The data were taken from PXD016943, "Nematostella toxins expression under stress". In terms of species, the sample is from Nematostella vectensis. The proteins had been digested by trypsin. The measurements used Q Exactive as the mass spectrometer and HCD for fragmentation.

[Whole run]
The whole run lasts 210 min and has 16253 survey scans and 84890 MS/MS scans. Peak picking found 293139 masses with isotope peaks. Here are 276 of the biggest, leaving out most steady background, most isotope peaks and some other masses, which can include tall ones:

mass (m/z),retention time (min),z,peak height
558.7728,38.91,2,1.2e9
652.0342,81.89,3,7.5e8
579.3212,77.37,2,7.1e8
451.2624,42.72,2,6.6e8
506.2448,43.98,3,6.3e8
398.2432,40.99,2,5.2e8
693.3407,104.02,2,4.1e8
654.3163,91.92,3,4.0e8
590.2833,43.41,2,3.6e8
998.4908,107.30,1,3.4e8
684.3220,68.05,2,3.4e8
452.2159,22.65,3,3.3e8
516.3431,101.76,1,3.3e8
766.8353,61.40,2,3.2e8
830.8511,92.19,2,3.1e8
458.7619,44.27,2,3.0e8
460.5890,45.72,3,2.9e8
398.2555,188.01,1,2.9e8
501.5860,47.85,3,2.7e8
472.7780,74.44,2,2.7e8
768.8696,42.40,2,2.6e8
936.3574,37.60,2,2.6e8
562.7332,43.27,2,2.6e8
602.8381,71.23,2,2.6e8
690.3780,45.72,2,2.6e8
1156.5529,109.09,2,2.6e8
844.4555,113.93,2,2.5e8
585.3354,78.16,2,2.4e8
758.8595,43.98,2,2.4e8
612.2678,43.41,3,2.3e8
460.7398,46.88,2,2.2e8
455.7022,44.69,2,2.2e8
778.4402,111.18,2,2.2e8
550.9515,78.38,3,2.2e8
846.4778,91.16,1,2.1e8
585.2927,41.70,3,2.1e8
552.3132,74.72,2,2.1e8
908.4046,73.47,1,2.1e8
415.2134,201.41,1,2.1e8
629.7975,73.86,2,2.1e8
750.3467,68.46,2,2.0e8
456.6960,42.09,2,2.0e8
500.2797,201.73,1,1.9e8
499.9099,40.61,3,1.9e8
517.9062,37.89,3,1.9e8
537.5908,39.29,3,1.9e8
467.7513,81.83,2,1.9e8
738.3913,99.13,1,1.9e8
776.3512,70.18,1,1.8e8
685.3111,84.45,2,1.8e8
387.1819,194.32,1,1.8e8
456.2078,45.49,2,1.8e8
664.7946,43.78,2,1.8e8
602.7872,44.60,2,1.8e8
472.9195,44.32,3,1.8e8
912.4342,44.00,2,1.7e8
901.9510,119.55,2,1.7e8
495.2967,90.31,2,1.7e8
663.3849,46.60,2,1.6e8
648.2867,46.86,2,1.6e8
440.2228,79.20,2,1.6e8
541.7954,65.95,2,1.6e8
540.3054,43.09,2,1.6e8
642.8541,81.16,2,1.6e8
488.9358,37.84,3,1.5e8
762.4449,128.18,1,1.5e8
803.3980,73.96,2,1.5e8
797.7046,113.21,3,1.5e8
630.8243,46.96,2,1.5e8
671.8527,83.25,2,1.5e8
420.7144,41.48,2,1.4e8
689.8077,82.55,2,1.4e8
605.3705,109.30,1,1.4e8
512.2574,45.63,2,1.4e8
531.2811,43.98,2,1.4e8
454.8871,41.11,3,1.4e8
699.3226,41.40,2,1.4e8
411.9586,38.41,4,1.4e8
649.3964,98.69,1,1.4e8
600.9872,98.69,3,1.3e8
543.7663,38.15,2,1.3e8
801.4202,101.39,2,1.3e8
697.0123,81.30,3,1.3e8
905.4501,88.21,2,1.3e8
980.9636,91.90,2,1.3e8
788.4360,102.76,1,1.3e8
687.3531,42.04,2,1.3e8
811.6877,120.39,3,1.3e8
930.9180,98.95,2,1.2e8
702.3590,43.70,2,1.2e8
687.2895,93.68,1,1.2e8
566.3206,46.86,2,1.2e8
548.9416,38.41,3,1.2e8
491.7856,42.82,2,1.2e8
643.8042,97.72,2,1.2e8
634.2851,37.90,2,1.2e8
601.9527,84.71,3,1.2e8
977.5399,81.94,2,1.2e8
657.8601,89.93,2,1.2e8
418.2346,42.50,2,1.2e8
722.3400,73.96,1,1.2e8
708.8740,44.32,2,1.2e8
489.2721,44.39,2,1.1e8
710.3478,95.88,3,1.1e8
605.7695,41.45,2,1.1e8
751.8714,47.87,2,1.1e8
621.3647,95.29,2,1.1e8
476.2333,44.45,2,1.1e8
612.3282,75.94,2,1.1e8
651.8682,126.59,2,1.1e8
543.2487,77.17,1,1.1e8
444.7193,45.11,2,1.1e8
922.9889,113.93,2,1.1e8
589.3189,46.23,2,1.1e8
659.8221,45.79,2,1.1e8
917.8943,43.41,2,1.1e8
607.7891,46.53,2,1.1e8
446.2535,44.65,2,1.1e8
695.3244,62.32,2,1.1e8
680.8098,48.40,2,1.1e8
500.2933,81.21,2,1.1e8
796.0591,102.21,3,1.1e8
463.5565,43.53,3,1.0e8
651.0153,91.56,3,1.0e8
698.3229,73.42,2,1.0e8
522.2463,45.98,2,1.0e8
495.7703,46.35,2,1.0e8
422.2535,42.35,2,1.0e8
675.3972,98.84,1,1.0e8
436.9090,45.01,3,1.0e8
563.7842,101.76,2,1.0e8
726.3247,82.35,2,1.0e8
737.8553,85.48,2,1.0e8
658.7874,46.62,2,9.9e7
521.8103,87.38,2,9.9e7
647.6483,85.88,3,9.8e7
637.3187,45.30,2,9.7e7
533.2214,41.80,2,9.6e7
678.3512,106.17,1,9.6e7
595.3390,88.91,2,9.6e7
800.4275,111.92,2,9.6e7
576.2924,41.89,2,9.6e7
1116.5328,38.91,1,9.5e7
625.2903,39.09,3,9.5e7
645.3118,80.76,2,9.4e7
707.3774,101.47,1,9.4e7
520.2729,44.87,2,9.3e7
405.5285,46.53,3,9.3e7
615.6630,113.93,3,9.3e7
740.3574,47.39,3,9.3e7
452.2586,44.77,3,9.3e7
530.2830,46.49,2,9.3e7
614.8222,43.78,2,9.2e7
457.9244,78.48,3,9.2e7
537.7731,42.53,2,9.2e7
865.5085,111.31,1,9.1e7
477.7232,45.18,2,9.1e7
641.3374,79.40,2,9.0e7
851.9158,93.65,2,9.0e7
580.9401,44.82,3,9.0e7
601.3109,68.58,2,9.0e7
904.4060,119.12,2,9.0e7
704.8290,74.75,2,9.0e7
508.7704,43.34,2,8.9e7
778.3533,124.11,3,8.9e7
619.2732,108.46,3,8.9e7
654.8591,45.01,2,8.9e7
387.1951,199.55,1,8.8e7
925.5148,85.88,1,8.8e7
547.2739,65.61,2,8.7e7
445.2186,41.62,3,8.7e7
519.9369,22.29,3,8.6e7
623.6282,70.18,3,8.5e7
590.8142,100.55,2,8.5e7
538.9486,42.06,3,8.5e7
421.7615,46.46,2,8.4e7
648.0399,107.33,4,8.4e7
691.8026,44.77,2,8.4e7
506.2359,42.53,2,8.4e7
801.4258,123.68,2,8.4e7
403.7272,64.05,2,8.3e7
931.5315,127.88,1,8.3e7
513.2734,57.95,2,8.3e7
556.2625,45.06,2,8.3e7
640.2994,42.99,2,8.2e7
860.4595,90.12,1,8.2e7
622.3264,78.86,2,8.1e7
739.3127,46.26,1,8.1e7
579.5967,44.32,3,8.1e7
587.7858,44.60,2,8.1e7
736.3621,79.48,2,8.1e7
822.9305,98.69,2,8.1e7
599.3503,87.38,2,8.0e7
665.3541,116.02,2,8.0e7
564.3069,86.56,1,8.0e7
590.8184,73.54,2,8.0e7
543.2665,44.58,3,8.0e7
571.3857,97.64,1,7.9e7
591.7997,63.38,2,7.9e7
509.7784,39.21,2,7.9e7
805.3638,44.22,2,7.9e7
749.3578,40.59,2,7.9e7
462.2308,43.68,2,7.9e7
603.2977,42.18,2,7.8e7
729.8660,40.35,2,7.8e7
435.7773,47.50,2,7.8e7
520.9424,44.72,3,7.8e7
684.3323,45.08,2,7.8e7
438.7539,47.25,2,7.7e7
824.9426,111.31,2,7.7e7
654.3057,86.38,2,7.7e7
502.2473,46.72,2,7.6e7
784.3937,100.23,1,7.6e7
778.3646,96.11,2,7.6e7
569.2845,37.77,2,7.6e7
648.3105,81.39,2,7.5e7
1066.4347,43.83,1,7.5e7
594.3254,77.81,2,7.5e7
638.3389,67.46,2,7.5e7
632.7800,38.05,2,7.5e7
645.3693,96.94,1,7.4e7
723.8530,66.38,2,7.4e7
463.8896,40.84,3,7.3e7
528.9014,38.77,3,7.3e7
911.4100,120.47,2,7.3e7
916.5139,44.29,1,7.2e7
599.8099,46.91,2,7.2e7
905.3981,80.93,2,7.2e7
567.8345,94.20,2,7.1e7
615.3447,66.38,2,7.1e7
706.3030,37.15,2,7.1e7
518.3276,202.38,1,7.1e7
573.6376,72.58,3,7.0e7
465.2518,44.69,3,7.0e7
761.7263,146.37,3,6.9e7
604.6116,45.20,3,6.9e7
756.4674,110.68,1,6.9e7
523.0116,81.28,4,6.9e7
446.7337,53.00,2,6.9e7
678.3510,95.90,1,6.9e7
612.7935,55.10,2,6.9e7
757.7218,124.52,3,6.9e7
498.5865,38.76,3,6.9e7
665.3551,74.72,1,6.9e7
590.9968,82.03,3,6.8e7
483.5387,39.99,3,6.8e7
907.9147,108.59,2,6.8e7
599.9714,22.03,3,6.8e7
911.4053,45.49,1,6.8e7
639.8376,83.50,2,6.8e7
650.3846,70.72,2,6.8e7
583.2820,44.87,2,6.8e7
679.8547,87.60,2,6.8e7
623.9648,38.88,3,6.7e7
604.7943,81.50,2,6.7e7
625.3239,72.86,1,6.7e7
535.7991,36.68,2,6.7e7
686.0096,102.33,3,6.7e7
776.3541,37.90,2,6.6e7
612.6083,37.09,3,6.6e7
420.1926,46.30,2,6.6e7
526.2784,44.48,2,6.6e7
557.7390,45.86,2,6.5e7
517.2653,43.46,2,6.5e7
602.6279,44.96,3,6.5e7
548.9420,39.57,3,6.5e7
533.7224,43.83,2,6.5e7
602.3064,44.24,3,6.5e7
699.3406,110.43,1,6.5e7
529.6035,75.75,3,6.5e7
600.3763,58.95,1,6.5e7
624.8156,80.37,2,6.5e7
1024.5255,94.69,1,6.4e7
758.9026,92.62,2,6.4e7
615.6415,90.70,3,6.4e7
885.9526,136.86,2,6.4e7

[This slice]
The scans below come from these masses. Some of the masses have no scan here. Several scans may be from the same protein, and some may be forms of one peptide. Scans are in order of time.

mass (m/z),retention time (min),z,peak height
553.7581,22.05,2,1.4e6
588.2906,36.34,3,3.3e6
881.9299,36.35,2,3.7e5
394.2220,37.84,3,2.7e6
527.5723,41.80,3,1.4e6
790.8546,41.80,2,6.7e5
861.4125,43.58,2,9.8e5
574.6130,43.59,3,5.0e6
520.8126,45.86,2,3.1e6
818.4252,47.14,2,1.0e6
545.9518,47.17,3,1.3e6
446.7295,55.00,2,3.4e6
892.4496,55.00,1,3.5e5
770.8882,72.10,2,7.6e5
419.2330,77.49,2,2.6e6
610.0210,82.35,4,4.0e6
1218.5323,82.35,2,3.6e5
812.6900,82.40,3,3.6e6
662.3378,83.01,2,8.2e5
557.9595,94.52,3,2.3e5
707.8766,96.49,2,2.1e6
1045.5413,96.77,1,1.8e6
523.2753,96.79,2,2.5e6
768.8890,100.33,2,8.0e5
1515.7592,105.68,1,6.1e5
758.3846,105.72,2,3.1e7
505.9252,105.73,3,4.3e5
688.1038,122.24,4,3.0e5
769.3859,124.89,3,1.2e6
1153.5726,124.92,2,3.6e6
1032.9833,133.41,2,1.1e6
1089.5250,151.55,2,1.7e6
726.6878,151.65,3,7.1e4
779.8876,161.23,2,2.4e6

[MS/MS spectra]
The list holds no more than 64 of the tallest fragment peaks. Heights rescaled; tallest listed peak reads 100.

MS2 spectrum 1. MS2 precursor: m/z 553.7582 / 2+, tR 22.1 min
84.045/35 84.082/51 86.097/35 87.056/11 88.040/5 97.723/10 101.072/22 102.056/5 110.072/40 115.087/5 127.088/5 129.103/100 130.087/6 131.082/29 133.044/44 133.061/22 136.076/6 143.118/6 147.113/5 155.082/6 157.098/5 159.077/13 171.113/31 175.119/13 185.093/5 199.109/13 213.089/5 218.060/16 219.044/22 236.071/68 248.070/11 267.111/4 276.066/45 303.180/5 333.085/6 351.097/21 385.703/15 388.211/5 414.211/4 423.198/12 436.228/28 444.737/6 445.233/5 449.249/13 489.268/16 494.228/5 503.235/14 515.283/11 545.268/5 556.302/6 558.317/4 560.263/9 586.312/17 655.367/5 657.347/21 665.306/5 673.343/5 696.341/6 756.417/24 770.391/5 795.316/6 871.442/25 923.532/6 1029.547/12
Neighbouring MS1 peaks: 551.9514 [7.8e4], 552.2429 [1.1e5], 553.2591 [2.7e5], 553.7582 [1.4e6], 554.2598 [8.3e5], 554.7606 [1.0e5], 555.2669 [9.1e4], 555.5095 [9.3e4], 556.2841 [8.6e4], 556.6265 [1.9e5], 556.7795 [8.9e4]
Leading candidate: TPLHHAVDC[Carbamidomethyl]G (prob. 0.99)
Fragment ions:
236.07  y2
351.10  y3
795.32  y7
503.24  y9++
199.11  b2
449.25  b4
586.31  b5
657.35  b6
756.42  b7
871.44  b8
436.23  b8++
218.06  y2-H2O
333.09  y3-H2O
494.23  y9-H2O++
171.11  a2
558.32  a5
388.21  internal LHH
423.20  internal HAVD
445.23  internal HHAV
556.30  internal PLHHA
655.37  internal PLHHAV
86.10  immonium L/I
88.04  immonium D
110.07  immonium H
133.04  immonium C(cam)

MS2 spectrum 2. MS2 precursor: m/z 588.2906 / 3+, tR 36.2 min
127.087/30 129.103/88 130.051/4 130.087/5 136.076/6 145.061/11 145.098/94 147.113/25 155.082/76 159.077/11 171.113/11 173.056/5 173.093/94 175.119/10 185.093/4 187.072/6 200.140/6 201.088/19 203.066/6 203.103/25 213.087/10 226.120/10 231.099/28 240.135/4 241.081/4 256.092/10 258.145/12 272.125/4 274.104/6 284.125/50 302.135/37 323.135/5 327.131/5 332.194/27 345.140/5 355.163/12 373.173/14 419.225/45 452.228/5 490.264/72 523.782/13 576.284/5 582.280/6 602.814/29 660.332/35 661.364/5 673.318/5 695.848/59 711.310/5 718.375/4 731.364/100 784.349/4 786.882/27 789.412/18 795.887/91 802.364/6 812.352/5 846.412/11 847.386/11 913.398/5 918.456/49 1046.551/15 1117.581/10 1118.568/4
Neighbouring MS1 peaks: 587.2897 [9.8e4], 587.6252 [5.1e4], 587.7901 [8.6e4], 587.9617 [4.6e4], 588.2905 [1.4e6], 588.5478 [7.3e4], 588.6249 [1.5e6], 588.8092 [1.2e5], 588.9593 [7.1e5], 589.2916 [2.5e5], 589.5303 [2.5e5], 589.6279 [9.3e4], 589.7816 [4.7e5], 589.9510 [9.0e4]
Leading candidate: ATEAADSAKEEAVASGQK (prob. 0.99)
Fragment ions:
147.11  y1
332.19  y3
419.23  y4
490.26  y5
789.41  y8
918.46  y9
1046.55  y10
523.78  y10++
1117.58  y11
602.81  y12++
660.33  y13++
695.85  y14++
731.36  y15++
795.89  y16++
846.41  y17++
173.09  b2
302.14  b3
373.17  b4
129.10  y1-H2O
130.09  y1-NH3
258.15  y2-NH3
786.88  y16-H2O++
155.08  b2-H2O
284.13  b3-H2O
355.16  b4-H2O
145.10  a2
582.28  prec-H2O+++
145.06  internal SG
159.08  internal SA
171.11  internal AV
187.07  internal AD
200.14  internal AK
201.09  internal EA
203.07  internal DS
203.10  internal TE-CO
213.09  internal TE-H2O
231.10  internal TE
256.09  internal ADS-H2O
272.13  internal EAA
274.10  internal ADS
345.14  internal AADS

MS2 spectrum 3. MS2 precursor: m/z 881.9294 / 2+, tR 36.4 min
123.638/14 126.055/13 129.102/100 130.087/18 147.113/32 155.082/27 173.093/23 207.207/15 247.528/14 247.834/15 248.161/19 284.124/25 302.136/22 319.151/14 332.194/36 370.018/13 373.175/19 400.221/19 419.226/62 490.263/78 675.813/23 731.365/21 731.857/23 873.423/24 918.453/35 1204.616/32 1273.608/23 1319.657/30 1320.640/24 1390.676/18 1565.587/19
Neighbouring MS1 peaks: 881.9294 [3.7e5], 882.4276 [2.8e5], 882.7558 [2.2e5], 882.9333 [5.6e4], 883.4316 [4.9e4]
The same neutral mass as scan 2, at another charge and at about the same time. Recurring here: that scan's b3, b4, y1, y3, y4, y5, y9 and y15++.
Leading candidate: ATEAADSAKEEAVASGQK (prob. 0.99)
Fragment ions:
147.11  y1
332.19  y3
419.23  y4
490.26  y5
918.45  y9
1204.62  y12
1319.66  y13
1390.68  y14
731.37  y15++
173.09  b2
302.14  b3
373.18  b4
1273.61  b13
129.10  y1-H2O
130.09  y1-NH3
155.08  b2-H2O
284.12  b3-H2O
873.42  prec-NH3++

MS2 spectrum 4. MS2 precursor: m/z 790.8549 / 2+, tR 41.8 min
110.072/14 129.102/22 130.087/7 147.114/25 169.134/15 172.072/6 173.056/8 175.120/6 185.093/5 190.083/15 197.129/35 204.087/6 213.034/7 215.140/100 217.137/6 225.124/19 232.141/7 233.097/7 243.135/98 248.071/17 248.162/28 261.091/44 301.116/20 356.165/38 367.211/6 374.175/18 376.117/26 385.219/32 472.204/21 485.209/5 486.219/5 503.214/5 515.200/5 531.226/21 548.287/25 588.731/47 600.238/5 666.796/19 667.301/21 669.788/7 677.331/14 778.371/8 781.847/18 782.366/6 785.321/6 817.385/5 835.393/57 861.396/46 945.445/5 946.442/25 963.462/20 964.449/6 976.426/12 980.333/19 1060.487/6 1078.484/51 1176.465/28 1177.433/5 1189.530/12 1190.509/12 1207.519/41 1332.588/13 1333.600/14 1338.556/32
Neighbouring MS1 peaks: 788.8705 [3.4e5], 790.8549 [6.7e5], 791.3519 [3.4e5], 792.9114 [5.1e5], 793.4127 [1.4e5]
Leading candidate: ELMEDQGTEYHTK (prob. 0.99)
Fragment ions:
147.11  y1
248.16  y2
385.22  y3
548.29  y4
677.33  y5
778.37  y6
835.39  y7
963.46  y8
1078.48  y9
1207.52  y10
1338.56  y11
669.79  y11++
243.14  b2
374.18  b3
503.21  b4
129.10  y1-H2O
130.09  y1-NH3
367.21  y3-H2O
817.39  y7-H2O
945.45  y8-H2O
946.44  y8-NH3
1060.49  y9-H2O
531.23  y9-NH3++
1189.53  y10-H2O
1190.51  y10-NH3
225.12  b2-H2O
356.17  b3-H2O
485.21  b4-H2O
600.24  b5-H2O
785.32  b7-H2O
215.14  a2
781.85  prec-H2O++
233.10  internal ME-CO
261.09  internal ME
301.12  internal DQG
376.12  internal MED
110.07  immonium H

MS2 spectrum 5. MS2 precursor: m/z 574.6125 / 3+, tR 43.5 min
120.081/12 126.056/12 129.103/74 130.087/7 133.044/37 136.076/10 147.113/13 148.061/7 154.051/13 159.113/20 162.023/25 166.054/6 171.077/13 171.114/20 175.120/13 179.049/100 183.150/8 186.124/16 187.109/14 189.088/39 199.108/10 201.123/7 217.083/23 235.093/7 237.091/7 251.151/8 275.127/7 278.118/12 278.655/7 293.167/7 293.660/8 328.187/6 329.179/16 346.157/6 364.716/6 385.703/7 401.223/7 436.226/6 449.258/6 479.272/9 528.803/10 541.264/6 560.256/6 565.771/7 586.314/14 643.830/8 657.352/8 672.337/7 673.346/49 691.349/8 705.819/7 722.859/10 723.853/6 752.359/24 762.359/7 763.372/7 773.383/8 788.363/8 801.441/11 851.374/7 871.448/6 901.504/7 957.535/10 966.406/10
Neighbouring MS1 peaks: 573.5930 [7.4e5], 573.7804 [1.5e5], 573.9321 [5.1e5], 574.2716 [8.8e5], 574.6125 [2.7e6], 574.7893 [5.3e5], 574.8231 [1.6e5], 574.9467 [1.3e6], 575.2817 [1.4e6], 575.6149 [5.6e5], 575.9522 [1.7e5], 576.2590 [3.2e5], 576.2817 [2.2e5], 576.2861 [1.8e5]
Against scan 1, this peptide measures about 615.31 Da heavier. The peaks in common include that scan's b2, b4, b5, b6, b8 and b8++. Shifted by that mass: that scan's y2 to 851.37 (y7 here), y3 to 966.41 (y8 here).
Leading candidate: TPLHHAVDC[Carbamidomethyl]GKIDVC[Carbamidomethyl] (prob. 0.99)
Fragment ions:
179.05  y1
278.12  y2
691.35  y6
851.37  y7
966.41  y8
705.82  y12++
762.36  y13++
199.11  b2
449.26  b4
586.31  b5
293.66  b5++
657.35  b6
329.18  b6++
871.45  b8
436.23  b8++
722.86  b13++
673.35  y6-H2O
171.11  a2
328.19  internal IDV
346.16  internal C[Carbamidomethyl]GK
133.04  immonium C(cam)

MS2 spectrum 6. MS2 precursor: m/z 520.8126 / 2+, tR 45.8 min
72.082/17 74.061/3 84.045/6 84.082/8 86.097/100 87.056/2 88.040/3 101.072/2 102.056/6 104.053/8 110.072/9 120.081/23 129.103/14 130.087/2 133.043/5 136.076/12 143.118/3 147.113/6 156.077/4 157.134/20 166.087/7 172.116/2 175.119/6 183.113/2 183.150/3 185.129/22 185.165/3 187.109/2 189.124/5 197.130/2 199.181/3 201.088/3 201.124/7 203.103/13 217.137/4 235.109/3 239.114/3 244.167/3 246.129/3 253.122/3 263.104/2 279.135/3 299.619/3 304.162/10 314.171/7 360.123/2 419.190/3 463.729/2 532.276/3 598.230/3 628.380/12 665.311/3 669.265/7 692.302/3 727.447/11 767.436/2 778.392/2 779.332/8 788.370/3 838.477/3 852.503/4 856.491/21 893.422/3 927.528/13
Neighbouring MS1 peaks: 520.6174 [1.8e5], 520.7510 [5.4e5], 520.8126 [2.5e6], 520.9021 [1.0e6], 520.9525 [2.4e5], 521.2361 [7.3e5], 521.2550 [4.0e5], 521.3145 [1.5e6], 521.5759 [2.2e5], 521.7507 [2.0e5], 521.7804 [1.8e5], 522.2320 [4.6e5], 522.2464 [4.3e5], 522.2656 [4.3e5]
Leading candidate: IAEVSRPVVA (prob. 0.99)
Fragment ions:
189.12  y2
628.38  y6
727.45  y7
856.49  y8
927.53  y9
185.13  b2
314.17  b3
852.50  b8
838.48  y8-H2O
157.13  a2
187.11  internal VS
197.13  internal PV
201.09  internal AE
72.08  immonium V
84.05  immonium E-H2O
86.10  immonium L/I
102.06  immonium E

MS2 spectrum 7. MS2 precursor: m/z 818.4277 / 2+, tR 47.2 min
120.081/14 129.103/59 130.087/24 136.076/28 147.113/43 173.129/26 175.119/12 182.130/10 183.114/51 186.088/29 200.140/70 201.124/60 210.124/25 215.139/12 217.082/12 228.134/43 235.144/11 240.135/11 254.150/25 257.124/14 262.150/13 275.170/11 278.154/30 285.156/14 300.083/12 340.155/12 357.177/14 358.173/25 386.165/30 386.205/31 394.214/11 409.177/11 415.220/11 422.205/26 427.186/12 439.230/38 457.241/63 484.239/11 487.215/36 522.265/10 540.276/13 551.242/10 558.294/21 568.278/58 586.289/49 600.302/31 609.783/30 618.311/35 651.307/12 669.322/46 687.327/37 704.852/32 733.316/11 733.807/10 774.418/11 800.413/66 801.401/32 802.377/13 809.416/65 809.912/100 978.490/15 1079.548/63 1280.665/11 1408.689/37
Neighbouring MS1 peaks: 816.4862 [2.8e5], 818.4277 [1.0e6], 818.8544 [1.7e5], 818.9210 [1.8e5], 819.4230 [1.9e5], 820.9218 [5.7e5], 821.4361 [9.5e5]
Leading candidate: QVESLTDEKTNLMK (prob. 0.90)
Fragment ions:
147.11  y1
278.15  y2
978.49  y8
1079.55  y9
540.28  y9++
1408.69  y12
704.85  y12++
228.13  b2
357.18  b3
129.10  y1-H2O
130.09  y1-NH3
210.12  b2-H2O
340.16  b3-NH3
427.19  b4-NH3
200.14  a2
809.42  prec-H2O++
809.91  prec-NH3++

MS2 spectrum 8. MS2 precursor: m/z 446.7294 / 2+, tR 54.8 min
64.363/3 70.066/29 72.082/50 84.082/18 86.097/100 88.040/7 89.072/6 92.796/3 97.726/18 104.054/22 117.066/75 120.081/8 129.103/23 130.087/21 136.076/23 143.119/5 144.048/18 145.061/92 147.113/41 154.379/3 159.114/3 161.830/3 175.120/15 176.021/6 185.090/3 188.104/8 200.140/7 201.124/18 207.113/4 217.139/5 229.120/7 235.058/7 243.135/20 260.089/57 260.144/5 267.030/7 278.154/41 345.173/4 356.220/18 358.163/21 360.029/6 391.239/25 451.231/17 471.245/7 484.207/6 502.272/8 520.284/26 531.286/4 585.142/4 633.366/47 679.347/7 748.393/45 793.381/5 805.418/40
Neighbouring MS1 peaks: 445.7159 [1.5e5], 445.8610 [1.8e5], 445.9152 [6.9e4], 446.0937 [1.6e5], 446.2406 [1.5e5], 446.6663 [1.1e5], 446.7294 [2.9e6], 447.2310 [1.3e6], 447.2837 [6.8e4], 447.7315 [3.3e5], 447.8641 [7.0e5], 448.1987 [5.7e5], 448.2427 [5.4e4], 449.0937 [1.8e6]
Leading candidate: SGDLELMK (prob. 0.99)
Fragment ions:
147.11  y1
278.15  y2
391.24  y3
520.28  y4
633.37  y5
748.39  y6
805.42  y7
145.06  b2
260.09  b3
129.10  y1-H2O
130.09  y1-NH3
260.14  y2-H2O
502.27  y4-H2O
484.21  b5-H2O
117.07  a2
201.12  internal DL-CO
229.12  internal DL
243.14  internal LE
356.22  internal LEL
358.16  internal DLE
471.25  internal DLEL
84.08  immonium K-NH3
86.10  immonium L/I
88.04  immonium D
104.05  immonium M

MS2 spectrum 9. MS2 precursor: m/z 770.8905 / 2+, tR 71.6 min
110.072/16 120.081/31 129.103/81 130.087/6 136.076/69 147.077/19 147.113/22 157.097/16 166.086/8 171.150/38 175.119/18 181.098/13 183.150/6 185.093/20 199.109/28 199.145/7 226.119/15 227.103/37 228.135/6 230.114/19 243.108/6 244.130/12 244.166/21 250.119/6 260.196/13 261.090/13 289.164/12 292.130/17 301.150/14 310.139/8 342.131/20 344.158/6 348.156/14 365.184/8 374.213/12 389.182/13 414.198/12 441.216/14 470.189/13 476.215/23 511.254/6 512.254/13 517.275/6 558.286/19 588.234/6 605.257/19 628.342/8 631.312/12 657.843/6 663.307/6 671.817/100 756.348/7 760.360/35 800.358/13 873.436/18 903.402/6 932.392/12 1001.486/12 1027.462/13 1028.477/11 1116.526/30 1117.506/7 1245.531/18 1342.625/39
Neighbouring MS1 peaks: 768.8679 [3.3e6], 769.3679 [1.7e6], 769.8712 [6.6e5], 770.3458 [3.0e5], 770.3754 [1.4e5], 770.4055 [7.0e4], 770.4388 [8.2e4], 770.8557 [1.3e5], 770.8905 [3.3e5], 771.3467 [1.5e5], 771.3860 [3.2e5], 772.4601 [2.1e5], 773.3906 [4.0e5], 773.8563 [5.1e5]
Leading candidate: VVPEDQLENEVNR (prob. 0.99)
Fragment ions:
175.12  y1
289.16  y2
517.28  y4
631.31  y5
760.36  y6
873.44  y7
1001.49  y8
1116.53  y9
1342.63  y11
671.82  y11++
199.15  b2
663.31  y11-NH3++
171.15  a2
342.13  internal PED
470.19  internal PEDQ

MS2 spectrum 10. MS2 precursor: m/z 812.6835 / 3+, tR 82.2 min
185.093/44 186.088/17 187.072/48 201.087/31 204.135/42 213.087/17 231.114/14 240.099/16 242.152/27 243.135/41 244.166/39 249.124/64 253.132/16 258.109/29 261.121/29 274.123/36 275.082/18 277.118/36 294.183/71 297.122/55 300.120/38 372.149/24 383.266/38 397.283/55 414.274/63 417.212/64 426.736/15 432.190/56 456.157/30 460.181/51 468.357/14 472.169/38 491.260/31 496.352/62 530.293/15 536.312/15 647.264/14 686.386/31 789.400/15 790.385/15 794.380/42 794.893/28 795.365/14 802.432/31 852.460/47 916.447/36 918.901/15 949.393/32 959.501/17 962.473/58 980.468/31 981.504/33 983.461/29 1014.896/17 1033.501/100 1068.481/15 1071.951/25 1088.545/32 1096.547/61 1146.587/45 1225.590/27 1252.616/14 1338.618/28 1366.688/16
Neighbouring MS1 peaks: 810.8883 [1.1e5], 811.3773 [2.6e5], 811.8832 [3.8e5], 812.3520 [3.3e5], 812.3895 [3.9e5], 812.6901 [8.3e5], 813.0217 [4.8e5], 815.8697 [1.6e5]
Leading candidate: SPDGDKYADC[Carbamidomethyl]TEDEGMKELFK picked at isotope +1 (prob. 0.90)
Fragment ions:
294.18  y2
204.14  y3++
536.31  y4
852.46  y7
426.74  y7++
981.50  y8
491.26  y8++
1096.55  y9
1225.59  y10
1068.48  y18++
185.09  b2
300.12  b3
472.17  b5
949.39  b9
1014.90  b18++

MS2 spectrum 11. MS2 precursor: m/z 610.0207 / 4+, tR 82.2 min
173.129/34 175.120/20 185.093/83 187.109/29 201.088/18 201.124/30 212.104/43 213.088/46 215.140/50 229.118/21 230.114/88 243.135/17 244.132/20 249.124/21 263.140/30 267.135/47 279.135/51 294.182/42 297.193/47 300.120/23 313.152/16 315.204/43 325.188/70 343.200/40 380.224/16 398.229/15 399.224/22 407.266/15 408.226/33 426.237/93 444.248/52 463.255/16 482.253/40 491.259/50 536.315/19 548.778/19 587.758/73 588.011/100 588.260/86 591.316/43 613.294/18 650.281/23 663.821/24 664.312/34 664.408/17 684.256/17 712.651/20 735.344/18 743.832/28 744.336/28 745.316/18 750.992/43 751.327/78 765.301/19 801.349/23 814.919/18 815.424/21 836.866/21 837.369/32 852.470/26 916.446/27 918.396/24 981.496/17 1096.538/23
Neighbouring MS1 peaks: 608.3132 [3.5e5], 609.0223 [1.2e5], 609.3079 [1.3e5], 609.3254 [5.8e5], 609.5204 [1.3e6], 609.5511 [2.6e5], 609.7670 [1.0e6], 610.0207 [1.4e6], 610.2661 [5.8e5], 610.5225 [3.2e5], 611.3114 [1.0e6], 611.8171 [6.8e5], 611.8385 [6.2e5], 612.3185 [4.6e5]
Leading candidate: SPDGDKYADC[Carbamidomethyl]TEDEGMKELFK picked at isotope +2 (prob. 0.99)
Fragment ions:
294.18  y2
407.27  y3
536.32  y4
664.41  y5
398.23  y6++
852.47  y7
491.26  y8++
1096.54  y9
548.78  y9++
613.29  y10++
663.82  y11++
743.83  y12++
801.35  y13++
836.87  y14++
918.40  y15++
712.65  y18+++
750.99  y19+++
587.76  y20++++
185.09  b2
300.12  b3
482.25  y8-H2O++
745.32  b7-H2O
588.01  y20++++ M+1
588.26  y20++++ M+2
744.34  y12++ M+1
751.33  y19+++ M+1
837.37  y14++ M+1

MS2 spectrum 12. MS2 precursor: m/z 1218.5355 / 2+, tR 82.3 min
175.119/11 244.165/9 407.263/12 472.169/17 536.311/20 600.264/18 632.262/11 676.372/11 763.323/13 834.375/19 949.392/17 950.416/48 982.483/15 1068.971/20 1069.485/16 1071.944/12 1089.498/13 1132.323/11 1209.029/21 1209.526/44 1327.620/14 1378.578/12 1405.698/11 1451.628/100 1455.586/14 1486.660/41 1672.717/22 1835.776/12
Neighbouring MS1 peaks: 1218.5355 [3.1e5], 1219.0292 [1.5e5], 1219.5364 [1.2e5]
Leading candidate: SPDGDKYADC[Carbamidomethyl]TEDEGMKELFK picked at isotope +1 (prob. 0.90)
Fragment ions:
407.26  y3
536.31  y4
1486.66  y12
1672.72  y14
1835.78  y15
472.17  b5
600.26  b6
763.32  b7
834.38  b8
949.39  b9
1209.03  prec-H2O++
1209.53  prec-NH3++

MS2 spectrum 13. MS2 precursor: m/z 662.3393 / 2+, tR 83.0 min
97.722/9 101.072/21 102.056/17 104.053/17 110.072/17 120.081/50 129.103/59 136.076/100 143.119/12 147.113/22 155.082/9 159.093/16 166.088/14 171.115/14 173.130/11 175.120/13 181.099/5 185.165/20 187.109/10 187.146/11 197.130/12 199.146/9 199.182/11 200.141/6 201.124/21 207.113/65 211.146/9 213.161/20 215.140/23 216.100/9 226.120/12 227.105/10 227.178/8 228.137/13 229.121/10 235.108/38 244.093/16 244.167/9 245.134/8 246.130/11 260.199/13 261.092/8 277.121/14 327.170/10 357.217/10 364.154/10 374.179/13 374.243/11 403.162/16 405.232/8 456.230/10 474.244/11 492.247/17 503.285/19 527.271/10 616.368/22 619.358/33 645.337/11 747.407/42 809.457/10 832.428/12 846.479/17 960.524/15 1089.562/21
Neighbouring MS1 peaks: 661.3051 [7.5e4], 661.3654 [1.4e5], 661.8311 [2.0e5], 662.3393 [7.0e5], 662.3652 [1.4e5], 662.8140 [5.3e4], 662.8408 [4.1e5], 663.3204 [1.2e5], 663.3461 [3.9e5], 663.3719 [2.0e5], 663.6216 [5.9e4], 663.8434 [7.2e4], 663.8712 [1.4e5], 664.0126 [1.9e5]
Leading candidate: YAENVMIENLK (prob. 0.99)
Fragment ions:
147.11  y1
260.20  y2
374.24  y3
503.29  y4
616.37  y5
747.41  y6
846.48  y7
960.52  y8
1089.56  y9
235.11  b2
364.15  b3
129.10  y1-H2O
357.22  y3-NH3
207.11  a2
374.18  internal MIE
102.06  immonium E
104.05  immonium M
136.08  immonium Y

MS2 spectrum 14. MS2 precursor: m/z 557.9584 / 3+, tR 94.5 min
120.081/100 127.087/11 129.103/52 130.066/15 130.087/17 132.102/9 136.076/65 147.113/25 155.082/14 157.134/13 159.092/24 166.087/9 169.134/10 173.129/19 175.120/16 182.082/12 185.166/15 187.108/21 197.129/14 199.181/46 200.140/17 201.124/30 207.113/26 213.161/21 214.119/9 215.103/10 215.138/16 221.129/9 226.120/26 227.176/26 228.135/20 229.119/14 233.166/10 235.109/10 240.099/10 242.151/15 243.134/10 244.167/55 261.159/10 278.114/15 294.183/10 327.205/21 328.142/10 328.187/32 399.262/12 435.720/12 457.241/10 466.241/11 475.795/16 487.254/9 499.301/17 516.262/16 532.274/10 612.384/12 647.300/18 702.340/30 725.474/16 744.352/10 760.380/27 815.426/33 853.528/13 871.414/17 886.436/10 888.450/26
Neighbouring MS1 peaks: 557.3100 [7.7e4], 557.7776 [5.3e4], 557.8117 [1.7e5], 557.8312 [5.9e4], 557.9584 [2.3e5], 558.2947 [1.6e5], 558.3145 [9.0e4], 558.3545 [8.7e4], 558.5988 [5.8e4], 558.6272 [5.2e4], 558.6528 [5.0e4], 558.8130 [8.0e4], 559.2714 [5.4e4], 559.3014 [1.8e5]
Leading candidate: RMVEWLLEQGADPK (prob. 0.95)
Fragment ions:
147.11  y1
244.17  y2
487.25  y5
744.35  y7
516.26  b4
702.34  b5
815.43  b6
129.10  y1-H2O
130.09  y1-NH3
159.09  immonium W

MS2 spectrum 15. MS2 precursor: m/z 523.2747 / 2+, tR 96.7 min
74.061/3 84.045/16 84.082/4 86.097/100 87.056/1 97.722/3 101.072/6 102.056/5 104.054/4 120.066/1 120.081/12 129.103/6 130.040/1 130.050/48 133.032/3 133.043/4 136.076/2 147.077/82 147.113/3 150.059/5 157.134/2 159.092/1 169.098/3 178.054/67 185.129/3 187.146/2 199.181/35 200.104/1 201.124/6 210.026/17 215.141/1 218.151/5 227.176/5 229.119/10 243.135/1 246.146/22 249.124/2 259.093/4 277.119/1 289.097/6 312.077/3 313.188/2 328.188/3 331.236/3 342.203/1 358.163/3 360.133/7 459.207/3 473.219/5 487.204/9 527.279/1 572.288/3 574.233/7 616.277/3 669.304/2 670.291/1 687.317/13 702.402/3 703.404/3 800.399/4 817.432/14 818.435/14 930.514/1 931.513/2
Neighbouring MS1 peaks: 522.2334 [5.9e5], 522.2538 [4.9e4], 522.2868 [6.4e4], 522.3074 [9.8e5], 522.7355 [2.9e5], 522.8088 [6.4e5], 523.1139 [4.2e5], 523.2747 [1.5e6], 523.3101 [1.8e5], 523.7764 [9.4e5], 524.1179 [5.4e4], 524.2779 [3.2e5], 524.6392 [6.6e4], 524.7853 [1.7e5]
Leading candidate: IDVC[Carbamidomethyl]QALVQ (prob. 0.99)
Fragment ions:
147.08  y1
246.15  y2
817.43  y7
229.12  b2
328.19  b3
616.28  b5
687.32  b6
800.40  b7
130.05  y1-NH3
342.20  y3-NH3
669.30  b6-H2O
670.29  b6-NH3
201.12  a2
157.13  internal AL-CO
185.13  internal AL
200.10  internal QA
289.10  internal C[Carbamidomethyl]Q
313.19  internal QAL
360.13  internal C[Carbamidomethyl]QA
459.21  internal VC[Carbamidomethyl]QA
473.22  internal C[Carbamidomethyl]QAL
84.05  immonium Q-NH3
86.10  immonium L/I
101.07  immonium Q
133.04  immonium C(cam)
818.44  y7 M+1

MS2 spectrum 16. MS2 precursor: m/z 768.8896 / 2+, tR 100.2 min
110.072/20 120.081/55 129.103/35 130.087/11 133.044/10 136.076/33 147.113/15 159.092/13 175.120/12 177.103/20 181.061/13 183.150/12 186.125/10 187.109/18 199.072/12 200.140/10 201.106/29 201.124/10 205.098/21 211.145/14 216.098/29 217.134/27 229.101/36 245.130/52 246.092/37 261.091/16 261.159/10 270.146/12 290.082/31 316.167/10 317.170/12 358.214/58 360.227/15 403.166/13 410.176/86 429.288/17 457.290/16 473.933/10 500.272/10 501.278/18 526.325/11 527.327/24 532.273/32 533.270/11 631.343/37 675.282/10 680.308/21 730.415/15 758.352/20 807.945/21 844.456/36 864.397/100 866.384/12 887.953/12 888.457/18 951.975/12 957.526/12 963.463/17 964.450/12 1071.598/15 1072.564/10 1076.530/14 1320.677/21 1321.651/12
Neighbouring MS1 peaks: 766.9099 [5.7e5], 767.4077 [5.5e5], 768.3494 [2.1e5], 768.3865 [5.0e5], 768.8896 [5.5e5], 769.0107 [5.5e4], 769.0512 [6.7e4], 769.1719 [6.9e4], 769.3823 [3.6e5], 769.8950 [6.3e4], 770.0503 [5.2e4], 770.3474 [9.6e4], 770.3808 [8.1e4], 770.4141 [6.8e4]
Leading candidate: GFMENLNVVGDAAAK picked at isotope +1 (prob. 0.98)
Fragment ions:
147.11  y1
360.23  y4
532.27  y6
631.34  y7
730.42  y8
844.46  y9
957.53  y10
1071.60  y11
205.10  b2
129.10  y1-H2O
130.09  y1-NH3
200.14  y2-H2O
201.12  y2-NH3
675.28  b6-NH3
177.10  a2
120.08  immonium F

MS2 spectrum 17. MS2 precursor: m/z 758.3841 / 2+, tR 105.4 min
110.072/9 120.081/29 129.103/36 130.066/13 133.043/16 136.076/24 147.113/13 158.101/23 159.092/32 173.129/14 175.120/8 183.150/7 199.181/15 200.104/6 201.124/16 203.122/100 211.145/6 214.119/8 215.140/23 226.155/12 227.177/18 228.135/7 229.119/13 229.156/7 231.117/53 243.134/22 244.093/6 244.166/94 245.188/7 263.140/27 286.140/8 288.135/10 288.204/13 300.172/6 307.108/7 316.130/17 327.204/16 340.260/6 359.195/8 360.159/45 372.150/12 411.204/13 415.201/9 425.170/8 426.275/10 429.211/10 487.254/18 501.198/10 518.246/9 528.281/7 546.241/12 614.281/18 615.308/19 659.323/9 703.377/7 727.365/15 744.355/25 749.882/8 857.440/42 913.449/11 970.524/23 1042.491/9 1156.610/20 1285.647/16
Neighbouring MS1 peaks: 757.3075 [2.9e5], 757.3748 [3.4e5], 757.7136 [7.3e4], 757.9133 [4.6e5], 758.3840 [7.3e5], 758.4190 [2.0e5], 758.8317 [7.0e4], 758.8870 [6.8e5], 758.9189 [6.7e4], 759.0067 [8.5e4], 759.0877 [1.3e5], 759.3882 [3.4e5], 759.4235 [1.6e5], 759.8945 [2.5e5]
Compared with scan 14, this peptide measures about 156.10 Da lighter. Recurring here: scan 14's y1, y2, y5 and y7. Shifted by that mass: scan 14's b4 to 360.16 (b3 here), b5 to 546.24 (b4 here), b6 to 659.32 (b5 here).
Leading candidate: MVEWLLEQGADPK (prob. 0.99)
Fragment ions:
147.11  y1
244.17  y2
359.20  y3
487.25  y5
615.31  y6
744.36  y7
857.44  y8
970.52  y9
1156.61  y10
1285.65  y11
231.12  b2
360.16  b3
546.24  b4
659.32  b5
129.10  y1-H2O
226.16  y2-H2O
203.12  a2
518.25  a4
199.18  internal LL-CO
201.12  internal VE-CO
215.14  internal LE-CO
227.18  internal LL
229.12  internal VE
243.13  internal LE
244.09  internal GAD
288.14  internal EW-CO
300.17  internal WL
316.13  internal EW
372.15  internal QGAD
415.20  internal VEW
528.28  internal VEWL
159.09  immonium W

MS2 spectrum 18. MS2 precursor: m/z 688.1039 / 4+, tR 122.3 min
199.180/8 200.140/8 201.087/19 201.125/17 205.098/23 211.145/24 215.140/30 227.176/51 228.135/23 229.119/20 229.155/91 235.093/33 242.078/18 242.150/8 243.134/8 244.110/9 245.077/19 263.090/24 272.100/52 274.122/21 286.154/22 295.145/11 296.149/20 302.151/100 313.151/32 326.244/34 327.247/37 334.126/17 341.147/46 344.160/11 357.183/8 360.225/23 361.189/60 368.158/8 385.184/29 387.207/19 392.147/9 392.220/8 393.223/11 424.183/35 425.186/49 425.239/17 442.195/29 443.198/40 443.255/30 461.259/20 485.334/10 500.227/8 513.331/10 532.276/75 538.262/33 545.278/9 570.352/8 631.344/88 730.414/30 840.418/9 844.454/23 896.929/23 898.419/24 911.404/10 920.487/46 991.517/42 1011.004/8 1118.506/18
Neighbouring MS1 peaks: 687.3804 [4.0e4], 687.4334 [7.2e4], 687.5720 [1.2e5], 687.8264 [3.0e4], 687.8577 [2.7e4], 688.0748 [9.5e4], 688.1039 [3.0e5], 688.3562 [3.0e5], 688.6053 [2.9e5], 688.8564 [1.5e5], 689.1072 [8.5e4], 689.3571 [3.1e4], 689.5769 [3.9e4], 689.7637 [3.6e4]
Leading candidate: EALSDKVDDIKGFMENLNVVGDAAAK (prob. 0.90)
Fragment ions:
360.23  y4
532.28  y6
631.34  y7
730.41  y8
844.45  y9
201.09  b2
896.93  b16++
200.14  y2-H2O
201.13  y2-NH3
840.42  b8-H2O

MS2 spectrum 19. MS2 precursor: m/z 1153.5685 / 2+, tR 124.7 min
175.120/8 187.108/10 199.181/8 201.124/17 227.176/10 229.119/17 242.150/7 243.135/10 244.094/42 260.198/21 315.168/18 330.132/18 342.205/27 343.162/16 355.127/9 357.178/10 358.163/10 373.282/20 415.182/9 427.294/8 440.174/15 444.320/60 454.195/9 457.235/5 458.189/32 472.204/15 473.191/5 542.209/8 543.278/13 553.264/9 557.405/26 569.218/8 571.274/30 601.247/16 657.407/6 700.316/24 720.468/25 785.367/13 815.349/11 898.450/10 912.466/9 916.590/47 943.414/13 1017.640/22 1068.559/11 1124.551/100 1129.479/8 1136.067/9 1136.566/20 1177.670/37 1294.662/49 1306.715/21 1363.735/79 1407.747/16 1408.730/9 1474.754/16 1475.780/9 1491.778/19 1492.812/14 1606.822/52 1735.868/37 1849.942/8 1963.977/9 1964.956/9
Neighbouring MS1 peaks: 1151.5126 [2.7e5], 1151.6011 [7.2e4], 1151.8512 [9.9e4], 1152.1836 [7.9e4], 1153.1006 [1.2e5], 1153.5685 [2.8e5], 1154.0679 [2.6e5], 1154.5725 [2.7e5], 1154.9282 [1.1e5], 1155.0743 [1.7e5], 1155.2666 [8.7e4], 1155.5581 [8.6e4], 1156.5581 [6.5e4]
Leading candidate: GADVDLEDQGEC[Carbamidomethyl]TPVYIALLK (prob. 0.99)
Fragment ions:
260.20  y2
373.28  y3
444.32  y4
557.41  y5
720.47  y6
916.59  y8
1017.64  y9
1177.67  y10
1306.72  y11
1363.74  y12
1606.82  y14
1735.87  y15
1963.98  y17
244.09  b3
343.16  b4
458.19  b5
571.27  b6
700.32  b7
815.35  b8
1129.48  b11
427.29  y4-NH3
1474.75  y13-NH3
440.17  b5-H2O
553.26  b6-H2O
315.17  a4
543.28  a6
199.18  internal LL-CO
201.12  internal DL-CO
227.18  internal LL
229.12  internal DL
243.14  internal LE
330.13  internal DVD
358.16  internal DLE
457.24  internal VDLE
473.19  internal DLED

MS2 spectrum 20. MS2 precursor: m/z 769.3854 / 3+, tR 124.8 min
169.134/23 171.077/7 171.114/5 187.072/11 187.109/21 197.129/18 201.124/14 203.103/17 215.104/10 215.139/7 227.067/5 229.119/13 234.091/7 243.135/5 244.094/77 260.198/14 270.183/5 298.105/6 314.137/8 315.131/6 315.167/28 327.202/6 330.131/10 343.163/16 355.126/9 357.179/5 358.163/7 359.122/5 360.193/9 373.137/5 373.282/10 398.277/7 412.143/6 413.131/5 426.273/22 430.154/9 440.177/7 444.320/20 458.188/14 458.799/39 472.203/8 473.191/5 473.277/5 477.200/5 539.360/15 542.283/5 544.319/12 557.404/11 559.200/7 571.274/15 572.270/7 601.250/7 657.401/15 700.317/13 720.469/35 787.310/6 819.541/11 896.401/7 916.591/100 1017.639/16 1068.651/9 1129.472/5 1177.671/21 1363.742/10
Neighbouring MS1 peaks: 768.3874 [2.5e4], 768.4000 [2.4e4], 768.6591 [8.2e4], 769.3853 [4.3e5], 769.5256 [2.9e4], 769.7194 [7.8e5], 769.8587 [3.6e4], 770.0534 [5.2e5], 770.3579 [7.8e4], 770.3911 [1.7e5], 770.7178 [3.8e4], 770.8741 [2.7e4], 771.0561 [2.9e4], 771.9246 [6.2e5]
Same neutral mass as scan 19, at another charge and at about the same time. Recurring here: scan 19's y3, y4, y5, y6, y8, y9, y10 and y12.
Leading candidate: GADVDLEDQGEC[Carbamidomethyl]TPVYIALLK (prob. 0.99)
Fragment ions:
260.20  y2
373.28  y3
444.32  y4
557.40  y5
720.47  y6
819.54  y7
916.59  y8
458.80  y8++
1017.64  y9
1177.67  y10
1363.74  y12
244.09  b3
343.16  b4
458.19  b5
571.27  b6
700.32  b7
1129.47  b11
440.18  b5-H2O
315.17  a4
169.13  internal PV-CO
187.07  internal AD
187.11  internal DV-CO
197.13  internal PV
201.12  internal DL-CO
215.10  internal DV
215.14  internal LE-CO
229.12  internal DL
243.14  internal LE
315.13  internal QGE
330.13  internal DVD
355.13  internal EDQ-H2O
358.16  internal DLE
360.19  internal PVY
373.14  internal EDQ
473.19  internal DLED
473.28  internal PVYI
544.32  internal PVYIA
657.40  internal PVYIAL

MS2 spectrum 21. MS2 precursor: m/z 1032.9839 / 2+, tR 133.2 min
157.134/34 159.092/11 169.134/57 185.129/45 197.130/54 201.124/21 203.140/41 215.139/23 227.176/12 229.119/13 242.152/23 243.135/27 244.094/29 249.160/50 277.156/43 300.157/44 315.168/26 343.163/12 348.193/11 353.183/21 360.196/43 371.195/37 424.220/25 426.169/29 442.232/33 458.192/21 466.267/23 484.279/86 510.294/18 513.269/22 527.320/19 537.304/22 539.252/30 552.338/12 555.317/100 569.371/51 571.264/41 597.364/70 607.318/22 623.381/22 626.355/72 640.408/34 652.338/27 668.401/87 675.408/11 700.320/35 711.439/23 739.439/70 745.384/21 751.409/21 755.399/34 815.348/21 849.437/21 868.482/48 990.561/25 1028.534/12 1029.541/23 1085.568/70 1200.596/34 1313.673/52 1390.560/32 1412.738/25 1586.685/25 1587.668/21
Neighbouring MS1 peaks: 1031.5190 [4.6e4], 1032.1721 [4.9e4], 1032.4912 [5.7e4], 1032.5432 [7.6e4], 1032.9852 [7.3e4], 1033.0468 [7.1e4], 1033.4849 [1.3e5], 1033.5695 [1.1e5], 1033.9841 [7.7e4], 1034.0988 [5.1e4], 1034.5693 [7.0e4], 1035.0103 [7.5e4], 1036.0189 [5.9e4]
Relative to scan 19, this peptide measures about 241.17 Da lighter. The peaks in common include that scan's b3, b4, b5, b7 and b8. Moved by the same mass: scan 19's y8 to 675.41 (y6 here).
Leading candidate: GADVDLEDQGEC[Carbamidomethyl]TPVYIAL (prob. 0.90)
Fragment ions:
203.14  y2
675.41  y6
244.09  b3
343.16  b4
458.19  b5
700.32  b7
815.35  b8
1390.56  b13
1586.69  b15
185.13  y2-H2O
315.17  a4

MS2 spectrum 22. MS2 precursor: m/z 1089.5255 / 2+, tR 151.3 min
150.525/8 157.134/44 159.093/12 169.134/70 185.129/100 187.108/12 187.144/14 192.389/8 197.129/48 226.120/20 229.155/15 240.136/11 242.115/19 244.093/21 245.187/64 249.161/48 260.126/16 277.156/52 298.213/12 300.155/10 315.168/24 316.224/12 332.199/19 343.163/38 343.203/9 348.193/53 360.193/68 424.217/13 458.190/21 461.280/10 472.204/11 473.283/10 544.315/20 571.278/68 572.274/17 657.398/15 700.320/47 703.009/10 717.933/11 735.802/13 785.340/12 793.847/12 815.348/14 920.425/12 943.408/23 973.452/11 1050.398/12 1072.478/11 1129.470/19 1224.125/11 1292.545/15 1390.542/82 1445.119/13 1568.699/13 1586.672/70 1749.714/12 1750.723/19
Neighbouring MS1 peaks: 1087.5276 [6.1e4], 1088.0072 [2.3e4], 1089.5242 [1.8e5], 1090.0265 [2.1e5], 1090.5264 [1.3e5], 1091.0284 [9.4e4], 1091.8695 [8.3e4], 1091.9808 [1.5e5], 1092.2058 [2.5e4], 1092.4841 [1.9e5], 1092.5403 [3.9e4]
Compared with scan 21, this peptide measures about 113.08 Da heavier. Recurring here: that scan's b3, b4, b5, b7, b8, b13 and b15. Shifted by that mass: scan 21's y2 to 316.22 (y3 here).
Leading candidate: GADVDLEDQGEC[Carbamidomethyl]TPVYIALL (prob. 0.99)
Fragment ions:
245.19  y2
316.22  y3
244.09  b3
343.16  b4
458.19  b5
571.28  b6
700.32  b7
815.35  b8
943.41  b9
1129.47  b11
1390.54  b13
1586.67  b15
1749.71  b16
298.21  y3-H2O
315.17  a4
348.19  internal YIA
360.19  internal PVY
461.28  internal YIAL
544.32  internal PVYIA
657.40  internal PVYIAL
1750.72  b16 M+1

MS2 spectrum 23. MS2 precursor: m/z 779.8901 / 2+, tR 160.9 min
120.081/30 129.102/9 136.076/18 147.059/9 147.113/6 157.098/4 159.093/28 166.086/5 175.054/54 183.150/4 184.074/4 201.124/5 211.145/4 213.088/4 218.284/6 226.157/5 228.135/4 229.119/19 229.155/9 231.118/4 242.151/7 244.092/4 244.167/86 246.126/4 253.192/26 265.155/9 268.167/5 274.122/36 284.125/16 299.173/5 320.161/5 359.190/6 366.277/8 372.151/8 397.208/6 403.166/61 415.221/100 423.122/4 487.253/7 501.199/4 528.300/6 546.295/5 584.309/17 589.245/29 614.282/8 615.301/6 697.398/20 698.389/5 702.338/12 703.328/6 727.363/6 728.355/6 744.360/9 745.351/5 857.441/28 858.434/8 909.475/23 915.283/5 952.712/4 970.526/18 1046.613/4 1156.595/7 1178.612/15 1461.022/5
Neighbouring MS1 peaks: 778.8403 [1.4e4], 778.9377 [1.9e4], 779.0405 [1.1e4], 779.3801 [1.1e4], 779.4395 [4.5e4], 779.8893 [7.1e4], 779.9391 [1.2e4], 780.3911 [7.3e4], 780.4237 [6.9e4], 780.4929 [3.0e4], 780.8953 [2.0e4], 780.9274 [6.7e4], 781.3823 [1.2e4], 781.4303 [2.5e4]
Relative to scan 17, this peptide measures about 43.01 Da heavier. Recurring here: that scan's y2, y3, y5, y6, y7, y8, y9 and y10. Shifted by that mass: scan 17's b2 to 274.12, b3 to 403.17, b4 to 589.25, b5 to 702.34.
Leading candidate: [Carbamyl]-MVEWLLEQGADPK (prob. 0.90)
Fragment ions:
147.11  y1
244.17  y2
359.19  y3
487.25  y5
615.30  y6
744.36  y7
857.44  y8
970.53  y9
1156.60  y10
175.05  b1
274.12  b2
403.17  b3
589.25  b4
702.34  b5
129.10  y1-H2O
226.16  y2-H2O
147.06  a1
246.13  a2
201.12  internal VE-CO
213.09  internal DP
229.12  internal VE
244.09  internal GAD
284.13  internal ADP
372.15  internal QGAD
159.09  immonium W

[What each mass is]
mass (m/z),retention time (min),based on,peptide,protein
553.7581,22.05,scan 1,TPLHHAVDC[Carbamidomethyl]G,Myotrophin (A7S233)
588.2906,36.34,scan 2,ATEAADSAKEEAVASGQK,Uncharacterized protein (A7T0F6)
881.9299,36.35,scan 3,ATEAADSAKEEAVASGQK,Uncharacterized protein (A7T0F6)
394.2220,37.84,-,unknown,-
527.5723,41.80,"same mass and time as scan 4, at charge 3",ELMEDQGTEYHTK,"Enoyl-CoA hydratase domain-containing protein 3, mitochondrial (A7SVJ4)"
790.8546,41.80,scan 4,ELMEDQGTEYHTK,"Enoyl-CoA hydratase domain-containing protein 3, mitochondrial (A7SVJ4)"
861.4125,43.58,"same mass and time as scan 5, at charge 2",TPLHHAVDC[Carbamidomethyl]GKIDVC[Carbamidomethyl],Myotrophin (A7S233)
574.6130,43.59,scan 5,TPLHHAVDC[Carbamidomethyl]GKIDVC[Carbamidomethyl],Myotrophin (A7S233)
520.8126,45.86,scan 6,IAEVSRPVVA,"Enoyl-CoA hydratase domain-containing protein 3, mitochondrial (A7SVJ4)"
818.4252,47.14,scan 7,QVESLTDEKTNLMK,Uncharacterized protein (A7T0F6)
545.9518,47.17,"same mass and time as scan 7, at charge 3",QVESLTDEKTNLMK,Uncharacterized protein (A7T0F6)
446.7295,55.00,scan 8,SGDLELMK,Myotrophin (A7S233)
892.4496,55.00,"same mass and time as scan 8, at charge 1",SGDLELMK,Myotrophin (A7S233)
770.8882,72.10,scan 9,VVPEDQLENEVNR,"Enoyl-CoA hydratase domain-containing protein 3, mitochondrial (A7SVJ4)"
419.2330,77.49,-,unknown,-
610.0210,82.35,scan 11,SPDGDKYADC[Carbamidomethyl]TEDEGMKELFK picked at isotope +2,Myotrophin (A7S233)
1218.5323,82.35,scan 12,SPDGDKYADC[Carbamidomethyl]TEDEGMKELFK picked at isotope +1,Myotrophin (A7S233)
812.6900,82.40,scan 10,SPDGDKYADC[Carbamidomethyl]TEDEGMKELFK picked at isotope +1,Myotrophin (A7S233)
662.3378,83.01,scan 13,YAENVMIENLK,"Enoyl-CoA hydratase domain-containing protein 3, mitochondrial (A7SVJ4)"
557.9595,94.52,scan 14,RMVEWLLEQGADPK,Myotrophin (A7S233)
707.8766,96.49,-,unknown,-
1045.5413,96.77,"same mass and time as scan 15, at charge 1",IDVC[Carbamidomethyl]QALVQ,Myotrophin (A7S233)
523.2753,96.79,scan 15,IDVC[Carbamidomethyl]QALVQ,Myotrophin (A7S233)
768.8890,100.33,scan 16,GFMENLNVVGDAAAK picked at isotope +1,Uncharacterized protein (A7T0F6)
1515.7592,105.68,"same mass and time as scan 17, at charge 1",MVEWLLEQGADPK,Myotrophin (A7S233)
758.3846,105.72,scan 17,MVEWLLEQGADPK,Myotrophin (A7S233)
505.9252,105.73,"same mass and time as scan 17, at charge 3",MVEWLLEQGADPK,Myotrophin (A7S233)
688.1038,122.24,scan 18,EALSDKVDDIKGFMENLNVVGDAAAK,Uncharacterized protein (A7T0F6)
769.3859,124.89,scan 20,GADVDLEDQGEC[Carbamidomethyl]TPVYIALLK,Myotrophin (A7S233)
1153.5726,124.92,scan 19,GADVDLEDQGEC[Carbamidomethyl]TPVYIALLK,Myotrophin (A7S233)
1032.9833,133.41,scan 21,GADVDLEDQGEC[Carbamidomethyl]TPVYIAL,Myotrophin (A7S233)
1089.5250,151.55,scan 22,GADVDLEDQGEC[Carbamidomethyl]TPVYIALL,Myotrophin (A7S233)
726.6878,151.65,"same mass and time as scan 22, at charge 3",GADVDLEDQGEC[Carbamidomethyl]TPVYIALL,Myotrophin (A7S233)
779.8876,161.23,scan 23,[Carbamyl]-MVEWLLEQGADPK,Myotrophin (A7S233)

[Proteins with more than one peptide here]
- Scans 1, 5, 8, 10, 11, 12, 14, 15, 17, 19, 20, 21, 22 and 23: 10 peptides of Myotrophin (NEMVEDRAFT_v1g242297, A7S233). These scans cover residues 10-17, 36-55, 57-77, 81-94 and 97-117 of its 121 residues.
- Scans 2, 3, 7, 16 and 18: 4 peptides of Uncharacterized protein (NEMVEDRAFT_v1g220404, A7T0F6). These scans cover residues 33-46, 53-78 and 115-132 of its 157 residues.
- Scans 4, 6, 9 and 13: 4 peptides of Enoyl-CoA hydratase domain-containing protein 3, mitochondrial (NEMVEDRAFT_v1g174800, A7SVJ4). These scans cover residues 99-111, 211-223, 228-237 and 257-267 of its 293 residues.